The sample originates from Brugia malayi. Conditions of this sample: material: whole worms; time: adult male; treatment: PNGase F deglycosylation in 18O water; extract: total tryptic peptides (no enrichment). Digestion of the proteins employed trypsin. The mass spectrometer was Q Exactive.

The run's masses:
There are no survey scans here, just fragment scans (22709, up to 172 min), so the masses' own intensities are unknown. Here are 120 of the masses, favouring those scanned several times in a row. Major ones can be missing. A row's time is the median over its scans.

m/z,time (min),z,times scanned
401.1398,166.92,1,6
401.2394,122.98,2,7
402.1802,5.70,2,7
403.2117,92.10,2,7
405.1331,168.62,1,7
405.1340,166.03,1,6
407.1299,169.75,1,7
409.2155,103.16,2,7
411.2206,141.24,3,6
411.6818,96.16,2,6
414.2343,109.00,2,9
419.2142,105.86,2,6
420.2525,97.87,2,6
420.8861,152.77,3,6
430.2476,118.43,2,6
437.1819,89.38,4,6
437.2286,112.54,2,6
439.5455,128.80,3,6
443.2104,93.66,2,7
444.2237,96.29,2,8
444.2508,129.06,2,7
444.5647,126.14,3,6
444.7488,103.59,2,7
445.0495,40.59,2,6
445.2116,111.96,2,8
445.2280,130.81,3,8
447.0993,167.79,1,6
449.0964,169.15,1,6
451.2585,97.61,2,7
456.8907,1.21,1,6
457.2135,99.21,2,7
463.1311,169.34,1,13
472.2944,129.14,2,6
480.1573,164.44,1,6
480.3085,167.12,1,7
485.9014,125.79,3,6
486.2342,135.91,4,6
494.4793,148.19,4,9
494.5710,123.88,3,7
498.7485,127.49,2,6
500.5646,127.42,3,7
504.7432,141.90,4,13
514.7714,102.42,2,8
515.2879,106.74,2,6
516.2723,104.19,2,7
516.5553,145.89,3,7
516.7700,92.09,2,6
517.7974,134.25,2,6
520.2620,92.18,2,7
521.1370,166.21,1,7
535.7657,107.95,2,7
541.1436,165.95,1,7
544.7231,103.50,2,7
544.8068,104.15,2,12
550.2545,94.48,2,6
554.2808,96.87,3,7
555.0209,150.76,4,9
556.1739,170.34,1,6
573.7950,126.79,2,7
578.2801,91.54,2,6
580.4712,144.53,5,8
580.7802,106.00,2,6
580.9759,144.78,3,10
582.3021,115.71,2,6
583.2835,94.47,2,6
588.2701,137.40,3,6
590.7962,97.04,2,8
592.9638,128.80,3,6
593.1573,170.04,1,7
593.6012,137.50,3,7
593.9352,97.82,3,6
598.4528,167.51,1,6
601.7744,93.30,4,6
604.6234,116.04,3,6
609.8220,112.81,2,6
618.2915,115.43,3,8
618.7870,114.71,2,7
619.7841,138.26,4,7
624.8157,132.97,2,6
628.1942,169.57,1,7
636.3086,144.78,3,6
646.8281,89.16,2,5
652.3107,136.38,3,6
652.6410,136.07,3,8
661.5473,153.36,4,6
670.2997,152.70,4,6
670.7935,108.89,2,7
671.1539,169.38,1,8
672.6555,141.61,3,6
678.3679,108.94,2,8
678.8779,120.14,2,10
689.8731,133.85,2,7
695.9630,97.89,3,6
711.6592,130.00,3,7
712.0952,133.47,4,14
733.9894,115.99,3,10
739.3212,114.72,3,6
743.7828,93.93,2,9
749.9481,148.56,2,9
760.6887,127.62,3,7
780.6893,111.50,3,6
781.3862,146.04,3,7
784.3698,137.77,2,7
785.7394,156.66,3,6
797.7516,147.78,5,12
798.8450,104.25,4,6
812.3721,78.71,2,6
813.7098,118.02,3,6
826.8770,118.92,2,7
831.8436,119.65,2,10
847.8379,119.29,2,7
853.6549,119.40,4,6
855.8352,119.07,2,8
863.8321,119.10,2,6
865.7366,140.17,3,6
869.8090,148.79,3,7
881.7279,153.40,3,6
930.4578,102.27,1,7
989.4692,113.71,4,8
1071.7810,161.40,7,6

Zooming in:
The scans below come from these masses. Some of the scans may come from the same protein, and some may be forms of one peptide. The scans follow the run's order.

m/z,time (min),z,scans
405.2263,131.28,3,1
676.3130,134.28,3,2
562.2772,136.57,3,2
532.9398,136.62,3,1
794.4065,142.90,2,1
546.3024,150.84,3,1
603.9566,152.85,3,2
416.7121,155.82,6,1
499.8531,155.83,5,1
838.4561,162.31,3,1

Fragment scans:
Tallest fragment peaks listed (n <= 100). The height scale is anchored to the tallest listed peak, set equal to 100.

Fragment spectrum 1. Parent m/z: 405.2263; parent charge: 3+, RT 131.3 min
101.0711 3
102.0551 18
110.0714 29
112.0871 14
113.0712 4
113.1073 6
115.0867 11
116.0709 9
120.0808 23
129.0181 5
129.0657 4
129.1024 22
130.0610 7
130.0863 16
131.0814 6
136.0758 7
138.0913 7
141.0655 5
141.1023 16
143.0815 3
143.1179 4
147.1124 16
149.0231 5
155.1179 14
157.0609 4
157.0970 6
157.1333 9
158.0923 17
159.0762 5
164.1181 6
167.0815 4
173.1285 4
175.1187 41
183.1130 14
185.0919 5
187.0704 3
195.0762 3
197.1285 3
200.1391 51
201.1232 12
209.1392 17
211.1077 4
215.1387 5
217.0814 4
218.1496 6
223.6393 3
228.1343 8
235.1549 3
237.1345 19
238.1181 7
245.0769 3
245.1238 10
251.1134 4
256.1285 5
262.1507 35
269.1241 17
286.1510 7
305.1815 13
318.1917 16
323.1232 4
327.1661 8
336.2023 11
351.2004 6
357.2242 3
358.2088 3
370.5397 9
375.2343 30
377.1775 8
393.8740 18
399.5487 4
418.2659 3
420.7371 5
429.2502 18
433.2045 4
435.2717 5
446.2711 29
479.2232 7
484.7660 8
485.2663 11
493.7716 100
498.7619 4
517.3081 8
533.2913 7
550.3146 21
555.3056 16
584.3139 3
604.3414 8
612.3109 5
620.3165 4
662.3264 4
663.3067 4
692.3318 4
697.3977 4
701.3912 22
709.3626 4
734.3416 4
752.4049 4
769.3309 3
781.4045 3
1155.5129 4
Sequence: NLERPSAAISR
Match confidence: secure, 99%
Peak labels: {"102.0551": "immonium E", "112.0871": "immonium R-NH3", "115.0867": "internal-AA-CO", "131.0814": "internal-SA-CO", "141.0655": "internal-SA-H2O", "143.0815": "internal-AA", "157.0970": "internal-PS-CO", "158.0923": "y1-NH3", "159.0762": "internal-SA", "167.0815": "internal-PS-H2O", "173.1285": "internal-IS-CO", "175.1187": "y1", "183.1130": "internal-IS-H2O", "185.0919": "internal-PS", "200.1391": "a2", "201.1232": "internal-IS", "211.1077": "b2-NH3", "223.6393": "y4 2+", "228.1343": "b2", "238.1181": "internal-PSA-H2O", "245.1238": "y2-NH3", "256.1285": "internal-PSA", "262.1507": "y2", "286.1510": "internal-ER", "327.1661": "internal-PSAA", "351.2004": "y7 2+", "357.2242": "y3-H2O", "358.2088": "y3-NH3", "375.2343": "y3", "399.5487": "p-NH3 3+", "420.7371": "y8-NH3 2+", "429.2502": "y8 2+", "446.2711": "y4", "484.7660": "y9-H2O 2+", "493.7716": "y9 2+", "517.3081": "y5", "550.3146": "y10 2+", "604.3414": "y6", "701.3912": "y7"}

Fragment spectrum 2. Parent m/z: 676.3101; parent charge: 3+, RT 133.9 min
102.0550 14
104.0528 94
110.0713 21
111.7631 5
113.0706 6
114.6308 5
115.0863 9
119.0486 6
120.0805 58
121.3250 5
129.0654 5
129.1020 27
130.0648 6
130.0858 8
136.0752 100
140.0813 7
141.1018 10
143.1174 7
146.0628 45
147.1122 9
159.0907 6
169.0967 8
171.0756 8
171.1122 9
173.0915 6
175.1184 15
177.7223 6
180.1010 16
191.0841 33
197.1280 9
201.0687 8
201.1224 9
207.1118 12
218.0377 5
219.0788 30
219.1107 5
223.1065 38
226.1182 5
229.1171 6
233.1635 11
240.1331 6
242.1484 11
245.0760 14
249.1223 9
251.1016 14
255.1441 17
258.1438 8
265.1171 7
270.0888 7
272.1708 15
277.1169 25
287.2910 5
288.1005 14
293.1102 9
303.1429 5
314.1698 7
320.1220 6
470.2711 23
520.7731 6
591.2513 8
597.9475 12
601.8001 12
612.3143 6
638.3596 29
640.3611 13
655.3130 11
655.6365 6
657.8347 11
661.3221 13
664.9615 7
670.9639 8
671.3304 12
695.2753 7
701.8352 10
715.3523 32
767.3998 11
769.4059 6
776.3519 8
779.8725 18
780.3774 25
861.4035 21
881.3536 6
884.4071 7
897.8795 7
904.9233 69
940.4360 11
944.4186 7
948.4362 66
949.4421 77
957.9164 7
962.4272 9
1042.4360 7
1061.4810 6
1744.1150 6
Sequence: MSSYEDIYRDEPAPTPR
Match confidence: secure, 99%
Peak labels: {"102.0550": "immonium E", "104.0528": "immonium M", "136.0752": "immonium Y", "141.1018": "internal-PA-CO", "169.0967": "internal-PA", "175.1184": "y1", "191.0841": "a2", "201.0687": "b2-H2O", "201.1224": "internal-DI-CO", "219.0788": "b2", "223.1065": "internal-SY-CO", "229.1171": "internal-DI", "245.0760": "internal-ED", "251.1016": "internal-SY", "255.1441": "y2-NH3", "265.1171": "internal-YE-CO", "272.1708": "y2", "288.1005": "b3-H2O", "293.1102": "internal-YE", "470.2711": "y4", "638.3596": "y6", "657.8347": "y11 2+", "695.2753": "b11 2+", "715.3523": "y12 2+", "767.3998": "y7", "779.8725": "y13 2+", "780.3774": "y13 2+ 13C", "861.4035": "y14 2+", "904.9233": "y15 2+", "948.4362": "y16 2+"}

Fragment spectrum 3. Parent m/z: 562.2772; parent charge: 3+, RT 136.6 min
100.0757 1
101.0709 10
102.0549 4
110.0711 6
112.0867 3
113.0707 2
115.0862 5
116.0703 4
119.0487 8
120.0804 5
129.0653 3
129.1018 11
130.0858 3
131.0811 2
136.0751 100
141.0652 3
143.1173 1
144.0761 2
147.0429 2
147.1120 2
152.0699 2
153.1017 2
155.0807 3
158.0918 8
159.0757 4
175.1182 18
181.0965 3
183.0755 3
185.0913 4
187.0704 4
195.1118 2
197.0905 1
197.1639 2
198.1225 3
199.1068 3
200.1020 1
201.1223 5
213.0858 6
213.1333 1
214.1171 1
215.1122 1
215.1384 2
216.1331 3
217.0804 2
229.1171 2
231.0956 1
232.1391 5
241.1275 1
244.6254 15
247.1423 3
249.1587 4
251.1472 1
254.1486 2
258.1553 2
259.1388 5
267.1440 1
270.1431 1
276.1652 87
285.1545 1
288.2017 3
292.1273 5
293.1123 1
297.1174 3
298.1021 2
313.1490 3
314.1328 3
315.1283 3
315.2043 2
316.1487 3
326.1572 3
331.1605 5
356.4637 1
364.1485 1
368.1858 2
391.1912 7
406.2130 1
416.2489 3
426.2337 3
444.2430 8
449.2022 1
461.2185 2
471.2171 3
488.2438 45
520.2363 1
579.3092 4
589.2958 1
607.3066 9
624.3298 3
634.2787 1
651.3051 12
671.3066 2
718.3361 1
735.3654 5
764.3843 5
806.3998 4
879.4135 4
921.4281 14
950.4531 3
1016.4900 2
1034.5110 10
Sequence: KSDLYQADLYPDTR
Match confidence: secure, 99%
Peak labels: {"101.0709": "immonium Q", "112.0867": "immonium R-NH3", "136.0751": "immonium Y", "158.0918": "y1-NH3", "159.0757": "internal-AD-CO", "175.1182": "y1", "185.0913": "internal-PD-CO", "187.0704": "internal-AD", "198.1225": "b2-H2O", "199.1068": "b2-NH3", "200.1020": "internal-QA", "201.1223": "internal-DL-CO", "213.0858": "internal-PD", "216.1331": "b2", "217.0804": "internal-DT", "229.1171": "internal-DL", "244.6254": "y4 2+", "258.1553": "y2-H2O", "259.1388": "y2-NH3", "276.1652": "y2", "292.1273": "internal-YQ", "313.1490": "b3-H2O", "314.1328": "b3-NH3", "315.1283": "internal-QAD", "316.1487": "internal-SDL", "326.1572": "y5 2+", "331.1605": "b3", "368.1858": "b6 2+", "391.1912": "y3", "416.2489": "a4", "426.2337": "b4-H2O", "444.2430": "b4", "461.2185": "b8 2+", "471.2171": "y4-NH3", "488.2438": "y4", "520.2363": "internal-DLYQ", "579.3092": "a5", "589.2958": "b5-H2O", "607.3066": "b5", "634.2787": "y5-NH3", "651.3051": "y5", "718.3361": "b6-NH3", "735.3654": "b6", "764.3843": "y6", "806.3998": "b7", "879.4135": "y7", "921.4281": "b8", "950.4531": "y8", "1034.5110": "b9"}

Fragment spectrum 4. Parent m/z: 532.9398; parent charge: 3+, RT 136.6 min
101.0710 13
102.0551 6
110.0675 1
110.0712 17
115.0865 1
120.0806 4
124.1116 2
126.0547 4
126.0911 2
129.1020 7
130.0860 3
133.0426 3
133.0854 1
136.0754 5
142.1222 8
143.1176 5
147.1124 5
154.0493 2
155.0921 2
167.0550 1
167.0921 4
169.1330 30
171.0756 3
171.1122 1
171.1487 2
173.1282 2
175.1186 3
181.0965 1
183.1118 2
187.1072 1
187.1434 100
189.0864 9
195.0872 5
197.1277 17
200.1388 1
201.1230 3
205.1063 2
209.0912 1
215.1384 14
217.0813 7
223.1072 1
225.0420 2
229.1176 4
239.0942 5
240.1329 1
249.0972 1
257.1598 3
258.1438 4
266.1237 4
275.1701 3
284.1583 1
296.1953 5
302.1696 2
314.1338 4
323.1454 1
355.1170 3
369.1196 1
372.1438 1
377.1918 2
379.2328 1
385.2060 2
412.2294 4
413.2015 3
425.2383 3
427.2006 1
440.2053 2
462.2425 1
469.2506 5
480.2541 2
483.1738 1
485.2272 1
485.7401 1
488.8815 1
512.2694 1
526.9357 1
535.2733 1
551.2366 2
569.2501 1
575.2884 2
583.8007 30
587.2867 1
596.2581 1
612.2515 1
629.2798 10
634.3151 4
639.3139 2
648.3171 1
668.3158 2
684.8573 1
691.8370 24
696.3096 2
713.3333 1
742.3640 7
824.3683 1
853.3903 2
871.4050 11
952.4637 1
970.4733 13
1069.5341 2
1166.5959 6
Sequence: TISEPVVELC[Carbamidomethyl]GHQK
Match confidence: secure, 99%
Peak labels: {"101.0710": "immonium Q", "102.0551": "immonium E", "110.0712": "immonium H", "129.1020": "y1-H2O", "130.0860": "y1-NH3", "133.0426": "immonium C(cam)", "147.1124": "y1", "167.0921": "internal-GH-CO", "173.1282": "internal-IS-CO", "183.1118": "internal-IS-H2O", "187.1434": "a2", "189.0864": "internal-SE-CO", "195.0872": "internal-GH", "197.1277": "b2-H2O", "201.1230": "internal-IS", "215.1384": "b2", "217.0813": "internal-SE", "229.1176": "internal-VE", "257.1598": "y2-H2O", "258.1438": "y2-NH3", "266.1237": "internal-HQ", "275.1701": "y2", "284.1583": "b3-H2O", "296.1953": "internal-PVV", "302.1696": "b3", "314.1338": "internal-SEP", "323.1454": "internal-GHQ", "355.1170": "internal-C[Carbamidomethyl]GH", "412.2294": "y3", "413.2015": "b4-H2O", "425.2383": "internal-EPVV", "427.2006": "y7-H2O 2+", "469.2506": "y4", "483.1738": "internal-C[Carbamidomethyl]GHQ", "485.7401": "y8 2+", "526.9357": "p-H2O 3+", "535.2733": "y9 2+", "575.2884": "y10-NH3 2+", "583.8007": "y10 2+", "612.2515": "y5-NH3", "629.2798": "y5", "639.3139": "y11-H2O 2+", "648.3171": "y11 2+", "691.8370": "y12 2+", "742.3640": "y6", "853.3903": "y7-H2O", "871.4050": "y7", "952.4637": "y8-H2O", "970.4733": "y8", "1069.5341": "y9", "1166.5959": "y10"}

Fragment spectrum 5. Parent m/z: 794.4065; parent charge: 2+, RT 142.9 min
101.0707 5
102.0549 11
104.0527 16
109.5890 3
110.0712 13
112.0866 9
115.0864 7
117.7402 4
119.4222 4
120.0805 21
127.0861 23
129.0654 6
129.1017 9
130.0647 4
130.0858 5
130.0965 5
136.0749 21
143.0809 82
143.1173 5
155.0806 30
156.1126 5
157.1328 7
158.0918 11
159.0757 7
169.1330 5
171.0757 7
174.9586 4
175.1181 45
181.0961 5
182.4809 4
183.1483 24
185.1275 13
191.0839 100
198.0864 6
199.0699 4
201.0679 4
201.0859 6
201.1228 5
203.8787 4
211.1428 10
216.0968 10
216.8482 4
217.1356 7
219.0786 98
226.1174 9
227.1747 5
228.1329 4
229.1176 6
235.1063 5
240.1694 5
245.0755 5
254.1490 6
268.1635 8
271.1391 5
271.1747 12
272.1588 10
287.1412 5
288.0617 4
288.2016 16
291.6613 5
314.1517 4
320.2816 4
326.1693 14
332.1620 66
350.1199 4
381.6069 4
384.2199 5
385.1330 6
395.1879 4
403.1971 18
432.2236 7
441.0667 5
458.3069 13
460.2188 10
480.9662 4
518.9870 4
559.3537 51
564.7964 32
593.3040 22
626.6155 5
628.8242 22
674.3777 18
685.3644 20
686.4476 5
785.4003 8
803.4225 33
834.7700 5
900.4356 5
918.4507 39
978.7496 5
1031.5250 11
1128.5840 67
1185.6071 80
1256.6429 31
Sequence: SMLAGPLDEDTGIIR
Match confidence: secure, 99%
Peak labels: {"101.0707": "internal-AG-CO", "102.0549": "immonium E", "104.0527": "immonium M", "112.0866": "immonium R-NH3", "127.0861": "internal-GP-CO", "129.0654": "internal-AG", "155.0806": "internal-GP", "157.1328": "internal-LA-CO", "158.0918": "y1-NH3", "159.0757": "internal-TG", "175.1181": "y1", "183.1483": "internal-PL-CO", "185.1275": "internal-LA", "191.0839": "a2", "201.0679": "b2-H2O", "201.1228": "internal-LD-CO", "211.1428": "internal-PL", "219.0786": "b2", "226.1174": "internal-AGP", "227.1747": "internal-II", "229.1176": "internal-LD", "245.0755": "internal-DE", "254.1490": "internal-TGI-H2O", "268.1635": "internal-GPL", "271.1747": "y2-NH3", "272.1588": "internal-TGI", "288.2016": "y2", "314.1517": "b3-H2O", "326.1693": "internal-PLD", "332.1620": "b3", "403.1971": "b4", "432.2236": "a5", "458.3069": "y4", "460.2188": "b5", "559.3537": "y5", "564.7964": "y10 2+", "593.3040": "y11 2+", "628.8242": "y12 2+", "674.3777": "y6", "685.3644": "y13 2+", "803.4225": "y7", "900.4356": "y8-H2O", "918.4507": "y8", "1031.5250": "y9", "1128.5840": "y10", "1185.6071": "y11", "1256.6429": "y12"}

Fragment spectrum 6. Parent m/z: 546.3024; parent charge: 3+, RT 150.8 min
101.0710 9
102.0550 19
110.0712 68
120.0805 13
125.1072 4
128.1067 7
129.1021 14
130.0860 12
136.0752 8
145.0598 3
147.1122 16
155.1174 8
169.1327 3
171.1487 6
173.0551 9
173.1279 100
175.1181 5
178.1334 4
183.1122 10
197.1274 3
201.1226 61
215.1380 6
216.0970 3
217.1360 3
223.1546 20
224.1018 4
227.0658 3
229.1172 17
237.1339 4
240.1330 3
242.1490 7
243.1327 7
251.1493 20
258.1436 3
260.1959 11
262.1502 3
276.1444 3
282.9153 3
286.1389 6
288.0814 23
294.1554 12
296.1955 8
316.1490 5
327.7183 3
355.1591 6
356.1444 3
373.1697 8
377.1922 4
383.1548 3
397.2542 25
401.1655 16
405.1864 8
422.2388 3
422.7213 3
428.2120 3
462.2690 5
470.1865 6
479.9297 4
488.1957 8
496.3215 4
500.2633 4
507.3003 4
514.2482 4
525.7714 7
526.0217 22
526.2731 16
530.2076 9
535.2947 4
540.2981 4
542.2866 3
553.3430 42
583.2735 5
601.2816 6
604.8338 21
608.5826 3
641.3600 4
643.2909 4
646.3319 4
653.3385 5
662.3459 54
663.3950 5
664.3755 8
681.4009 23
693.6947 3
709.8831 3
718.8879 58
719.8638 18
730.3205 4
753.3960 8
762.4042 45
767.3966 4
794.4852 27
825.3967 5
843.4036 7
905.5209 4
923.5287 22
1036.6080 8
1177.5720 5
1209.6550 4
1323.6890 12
Sequence: LSIDGDIELQGVHLK
Match confidence: secure, 99%
Peak labels: {"101.0710": "immonium Q", "102.0550": "immonium E", "110.0712": "immonium H", "129.1021": "y1-H2O", "130.0860": "y1-NH3", "145.0598": "internal-DG-CO", "147.1122": "y1", "173.0551": "internal-DG", "173.1279": "a2", "183.1122": "b2-H2O", "201.1226": "b2", "215.1380": "internal-IE-CO", "223.1546": "internal-HL-CO", "229.1172": "internal-ID", "237.1339": "internal-VH", "242.1490": "internal-LQ", "243.1327": "internal-IE", "251.1493": "internal-HL", "260.1959": "y2", "286.1389": "internal-IDG", "288.0814": "internal-DGD", "294.1554": "internal-GVH", "296.1955": "b3-H2O", "316.1490": "internal-SID", "373.1697": "internal-SIDG", "397.2542": "y3", "401.1655": "internal-IDGD", "428.2120": "internal-ELQG", "462.2690": "y8 2+", "496.3215": "y4", "540.2981": "p-H2O 3+", "553.3430": "y5", "583.2735": "b6-H2O", "601.2816": "b6", "604.8338": "y11 2+", "653.3385": "y12-H2O 2+", "662.3459": "y12 2+", "664.3755": "y6-NH3", "681.4009": "y6", "709.8831": "y13-H2O 2+", "718.8879": "y13 2+", "753.3960": "y14-H2O 2+", "762.4042": "y14 2+", "794.4852": "y7", "825.3967": "b8-H2O", "843.4036": "b8", "905.5209": "y8-H2O", "923.5287": "y8", "1036.6080": "y9", "1323.6890": "y12"}

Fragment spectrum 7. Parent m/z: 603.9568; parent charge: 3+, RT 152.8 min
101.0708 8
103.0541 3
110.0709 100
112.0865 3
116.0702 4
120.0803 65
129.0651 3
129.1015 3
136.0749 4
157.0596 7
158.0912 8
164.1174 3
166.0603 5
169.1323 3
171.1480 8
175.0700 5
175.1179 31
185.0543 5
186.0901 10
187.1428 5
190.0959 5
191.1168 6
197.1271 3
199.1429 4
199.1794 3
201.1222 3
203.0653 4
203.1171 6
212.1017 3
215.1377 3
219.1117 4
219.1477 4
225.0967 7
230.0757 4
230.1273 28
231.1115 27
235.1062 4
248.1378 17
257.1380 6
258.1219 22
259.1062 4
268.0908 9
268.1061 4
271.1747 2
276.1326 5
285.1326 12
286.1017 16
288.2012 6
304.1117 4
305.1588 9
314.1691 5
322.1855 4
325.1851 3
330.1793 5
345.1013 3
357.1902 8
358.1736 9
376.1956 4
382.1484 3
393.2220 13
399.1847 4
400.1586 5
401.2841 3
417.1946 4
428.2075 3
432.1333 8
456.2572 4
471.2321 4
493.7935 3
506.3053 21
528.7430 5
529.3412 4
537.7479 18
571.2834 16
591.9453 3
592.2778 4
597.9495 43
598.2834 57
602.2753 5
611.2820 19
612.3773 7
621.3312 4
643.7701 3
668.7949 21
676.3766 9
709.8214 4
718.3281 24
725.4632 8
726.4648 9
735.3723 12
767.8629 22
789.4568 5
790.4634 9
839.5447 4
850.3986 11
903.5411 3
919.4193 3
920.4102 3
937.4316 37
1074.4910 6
Sequence: QFVVDFHSDNDIAFR
Match confidence: secure, 99%
Peak labels: {"101.0708": "a1", "110.0709": "immonium H", "112.0865": "immonium R-NH3", "120.0803": "immonium F", "158.0912": "y1-NH3", "171.1480": "internal-VV-CO", "175.0700": "internal-SD-CO", "175.1179": "y1", "185.0543": "internal-SD-H2O", "191.1168": "internal-AF-CO", "199.1429": "internal-VV", "203.0653": "internal-SD", "219.1117": "internal-AF", "225.0967": "internal-HS", "230.0757": "internal-DN", "248.1378": "a2", "257.1380": "internal-FH-CO", "258.1219": "b2-H2O", "259.1062": "b2-NH3", "276.1326": "b2", "285.1326": "internal-FH", "305.1588": "y2-NH3", "314.1691": "internal-VVD", "322.1855": "y2", "345.1013": "internal-DND", "357.1902": "b3-H2O", "358.1736": "b3-NH3", "376.1956": "y3-NH3", "393.2220": "y3", "400.1586": "internal-DFH", "417.1946": "y7-NH3 2+", "428.2075": "b7-H2O 2+", "432.1333": "internal-SDND", "456.2572": "b4-H2O", "506.3053": "y4", "528.7430": "y9-H2O 2+", "537.7479": "y9 2+", "571.2834": "b5-H2O", "597.9495": "p-H2O 3+", "598.2834": "p-NH3 3+", "602.2753": "y10-H2O 2+", "611.2820": "y10 2+", "621.3312": "y5", "643.7701": "b11-H2O 2+", "668.7949": "y11 2+", "709.8214": "y12-NH3 2+", "718.3281": "y12 2+", "735.3723": "y6", "767.8629": "y13 2+", "850.3986": "y7", "919.4193": "y8-H2O", "920.4102": "y8-NH3", "937.4316": "y8", "1074.4910": "y9"}

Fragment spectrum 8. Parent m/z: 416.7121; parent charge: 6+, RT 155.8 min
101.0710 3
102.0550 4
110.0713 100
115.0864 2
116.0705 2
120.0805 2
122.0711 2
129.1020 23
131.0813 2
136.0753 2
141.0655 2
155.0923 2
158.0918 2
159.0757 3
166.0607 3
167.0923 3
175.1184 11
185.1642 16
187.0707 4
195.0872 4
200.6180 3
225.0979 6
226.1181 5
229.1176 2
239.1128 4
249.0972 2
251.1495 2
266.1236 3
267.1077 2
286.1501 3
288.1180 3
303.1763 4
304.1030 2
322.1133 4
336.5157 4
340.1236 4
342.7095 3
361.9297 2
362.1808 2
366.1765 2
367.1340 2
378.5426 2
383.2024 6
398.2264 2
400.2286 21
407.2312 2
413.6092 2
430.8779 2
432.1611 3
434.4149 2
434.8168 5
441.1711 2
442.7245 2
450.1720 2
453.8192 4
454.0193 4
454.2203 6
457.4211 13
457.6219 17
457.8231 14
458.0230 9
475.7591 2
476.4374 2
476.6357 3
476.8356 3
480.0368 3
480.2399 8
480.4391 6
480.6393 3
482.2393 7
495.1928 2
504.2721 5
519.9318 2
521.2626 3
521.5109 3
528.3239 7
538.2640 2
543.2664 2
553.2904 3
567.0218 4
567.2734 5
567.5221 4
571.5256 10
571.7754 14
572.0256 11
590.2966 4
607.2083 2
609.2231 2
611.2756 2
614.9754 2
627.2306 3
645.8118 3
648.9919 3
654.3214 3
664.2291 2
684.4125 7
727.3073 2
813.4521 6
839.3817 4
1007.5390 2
Sequence: VIDSHTGEVLHQGN[Deamidated]GHEGVKPQR
Match confidence: probable, 95%
Peak labels: {"101.0710": "immonium Q", "102.0550": "immonium E", "110.0713": "immonium H", "131.0813": "internal-TG-CO", "141.0655": "internal-TG-H2O", "158.0918": "y1-NH3", "159.0757": "internal-TG", "167.0923": "internal-GH-CO", "175.1184": "y1", "185.1642": "a2", "187.0707": "internal-GE", "195.0872": "internal-GH", "200.6180": "y3 2+", "225.0979": "internal-SH", "226.1181": "internal-PQ", "229.1176": "internal-ID", "239.1128": "internal-HT", "249.0972": "internal-HE-H2O", "251.1495": "internal-LH", "266.1236": "internal-HQ", "267.1077": "internal-HE", "286.1501": "y2-NH3", "288.1180": "internal-TGE", "303.1763": "y2", "322.1133": "internal-DSH-H2O", "336.5157": "y9 3+", "340.1236": "internal-DSH", "342.7095": "y6 2+", "362.1808": "y20 6+", "367.1340": "internal-GN[Deamidated]GH", "383.2024": "y3-NH3", "398.2264": "y7-H2O 2+", "400.2286": "y3", "407.2312": "y7 2+", "441.1711": "internal-DSHT", "475.7591": "y8 2+", "482.2393": "y13 3+", "504.2721": "y9 2+", "519.9318": "y14 3+", "528.3239": "y4", "590.2966": "y11 2+", "614.9754": "y17 3+", "645.8118": "y12-NH3 2+", "654.3214": "y12 2+", "684.4125": "y6", "813.4521": "y7", "839.3817": "b8", "1007.5390": "y9"}

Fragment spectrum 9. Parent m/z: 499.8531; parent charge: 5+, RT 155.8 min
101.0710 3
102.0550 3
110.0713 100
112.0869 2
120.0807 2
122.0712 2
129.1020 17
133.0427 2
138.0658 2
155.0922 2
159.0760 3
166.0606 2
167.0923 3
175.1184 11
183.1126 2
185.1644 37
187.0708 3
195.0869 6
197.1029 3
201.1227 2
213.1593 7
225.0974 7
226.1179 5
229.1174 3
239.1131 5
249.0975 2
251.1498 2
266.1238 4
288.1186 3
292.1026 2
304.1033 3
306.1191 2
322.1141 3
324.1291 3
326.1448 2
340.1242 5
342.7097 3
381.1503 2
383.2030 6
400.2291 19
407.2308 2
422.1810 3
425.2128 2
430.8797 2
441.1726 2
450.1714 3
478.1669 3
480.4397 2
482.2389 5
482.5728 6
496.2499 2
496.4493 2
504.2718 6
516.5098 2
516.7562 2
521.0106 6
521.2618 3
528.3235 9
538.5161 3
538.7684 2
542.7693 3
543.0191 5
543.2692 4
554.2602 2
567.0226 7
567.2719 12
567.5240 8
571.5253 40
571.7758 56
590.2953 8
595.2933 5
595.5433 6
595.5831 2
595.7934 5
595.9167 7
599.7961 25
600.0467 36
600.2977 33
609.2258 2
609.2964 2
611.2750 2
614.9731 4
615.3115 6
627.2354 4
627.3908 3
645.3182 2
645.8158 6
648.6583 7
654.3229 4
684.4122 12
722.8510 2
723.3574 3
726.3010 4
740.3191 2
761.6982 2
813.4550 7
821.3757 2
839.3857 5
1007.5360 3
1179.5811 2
The same neutral mass as scan 8, in a different charge state and at about the same time. Shared peaks include that scan's y7, y7 2+, y9, y9 2+, y11 2+, y12 2+, y13 3+ and y17 3+.
Sequence: VIDSHTGEVLHQGN[Deamidated]GHEGVKPQR
Match confidence: secure, 98%
Peak labels: {"101.0710": "immonium Q", "102.0550": "immonium E", "110.0713": "immonium H", "112.0869": "immonium R-NH3", "175.1184": "y1", "185.1644": "a2", "213.1593": "b2", "288.1186": "internal-TGE", "306.1191": "internal-GHE-H2O", "322.1141": "internal-DSH-H2O", "324.1291": "internal-GHE", "326.1448": "internal-SHT", "340.1242": "internal-DSH", "342.7097": "y6 2+", "381.1503": "internal-GHEG", "383.2030": "y3-NH3", "400.2291": "y3", "407.2308": "y7 2+", "441.1726": "internal-DSHT", "482.2389": "y13 3+", "482.5728": "y13 3+ 13C", "496.2499": "p-H2O 5+", "496.4493": "p-NH3 5+", "504.2718": "y9 2+", "528.3235": "y4", "590.2953": "y11 2+", "614.9731": "y17 3+", "615.3115": "y17 3+ 13C", "627.3908": "y5", "645.3182": "y12-H2O 2+", "645.8158": "y12-NH3 2+", "648.6583": "y18 3+", "654.3229": "y12 2+", "684.4122": "y6", "722.8510": "y13 2+", "723.3574": "y20 3+", "761.6982": "y21 3+", "813.4550": "y7", "821.3757": "b8-H2O", "839.3857": "b8", "1007.5360": "y9", "1179.5811": "y11"}

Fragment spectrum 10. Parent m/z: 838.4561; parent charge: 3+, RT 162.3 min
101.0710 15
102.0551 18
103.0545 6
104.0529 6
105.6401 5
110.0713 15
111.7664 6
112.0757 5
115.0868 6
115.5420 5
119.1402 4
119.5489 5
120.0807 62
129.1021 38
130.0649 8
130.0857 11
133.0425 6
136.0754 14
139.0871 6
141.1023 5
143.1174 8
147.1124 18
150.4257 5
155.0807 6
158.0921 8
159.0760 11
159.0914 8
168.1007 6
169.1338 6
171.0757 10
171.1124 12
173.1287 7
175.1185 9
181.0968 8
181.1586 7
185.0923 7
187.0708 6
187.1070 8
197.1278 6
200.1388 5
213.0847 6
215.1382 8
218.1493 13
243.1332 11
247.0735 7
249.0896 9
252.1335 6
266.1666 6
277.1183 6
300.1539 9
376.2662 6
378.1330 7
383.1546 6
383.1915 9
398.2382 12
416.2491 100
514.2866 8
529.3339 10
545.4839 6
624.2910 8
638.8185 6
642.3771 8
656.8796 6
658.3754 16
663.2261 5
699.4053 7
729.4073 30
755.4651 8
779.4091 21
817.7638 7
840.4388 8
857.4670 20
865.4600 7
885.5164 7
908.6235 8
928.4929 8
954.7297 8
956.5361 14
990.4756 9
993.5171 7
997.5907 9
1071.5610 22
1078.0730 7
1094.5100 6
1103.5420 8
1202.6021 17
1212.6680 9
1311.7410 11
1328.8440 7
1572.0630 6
Sequence: LGETIKLELGTGVMDVQAEIPTAK
Match confidence: secure, 99%
Peak labels: {"101.0710": "immonium Q", "102.0551": "immonium E", "104.0529": "immonium M", "129.1021": "y1-H2O", "130.0857": "y1-NH3", "143.1174": "a2", "147.1124": "y1", "159.0760": "internal-GT", "171.1124": "b2", "187.0708": "internal-GE", "197.1278": "internal-TI-H2O", "200.1388": "y2-H2O", "215.1382": "internal-TI", "218.1493": "y2", "243.1332": "internal-LE", "247.0735": "internal-MD", "300.1539": "b3", "383.1915": "b4-H2O", "398.2382": "y4-H2O", "416.2491": "y4", "514.2866": "b5", "529.3339": "y5", "642.3771": "b6", "658.3754": "y6", "729.4073": "y7", "755.4651": "b7", "779.4091": "b15 2+", "840.4388": "y8-NH3", "857.4670": "y8", "928.4929": "b18 2+", "956.5361": "y9", "997.5907": "b9", "1071.5610": "y10", "1202.6021": "y11", "1212.6680": "b12", "1311.7410": "b13"}

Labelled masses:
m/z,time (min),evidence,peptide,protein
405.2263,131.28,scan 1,NLERPSAAISR,bma-cor-1
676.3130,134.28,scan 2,MSSYEDIYRDEPAPTPR,bma-cor-1
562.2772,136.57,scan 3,KSDLYQADLYPDTR,bma-cor-1
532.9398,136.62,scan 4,TISEPVVELC[Carbamidomethyl]GHQK,bma-cor-1
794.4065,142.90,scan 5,SMLAGPLDEDTGIIR,bma-cor-1
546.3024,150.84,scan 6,LSIDGDIELQGVHLK,Galectin (A0A0K0J811)
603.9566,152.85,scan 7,QFVVDFHSDNDIAFR,Galectin (A0A0K0J811)
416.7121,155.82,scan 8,VIDSHTGEVLHQGN[Deamidated]GHEGVKPQR,bma-cor-1
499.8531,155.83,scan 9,VIDSHTGEVLHQGN[Deamidated]GHEGVKPQR,bma-cor-1
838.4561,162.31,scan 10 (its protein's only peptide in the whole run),LGETIKLELGTGVMDVQAEIPTAK,Uncharacterized protein (A0A4E9F733) (rests on one peptide)

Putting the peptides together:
- Scans 1, 2, 3, 4, 5, 8 and 9: 6 peptides of Coronin (bma-cor-1, A0A0H5SBS4). These scans cover residues 117-130, 198-220, 351-364, 429-445, 451-465 and 483-493 of its 601 residues.
- Scans 6 and 7: 2 peptides of Galectin (Bm2916, A0A0K0J811). These scans cover residues 204-218 and 292-306 of its 306 residues.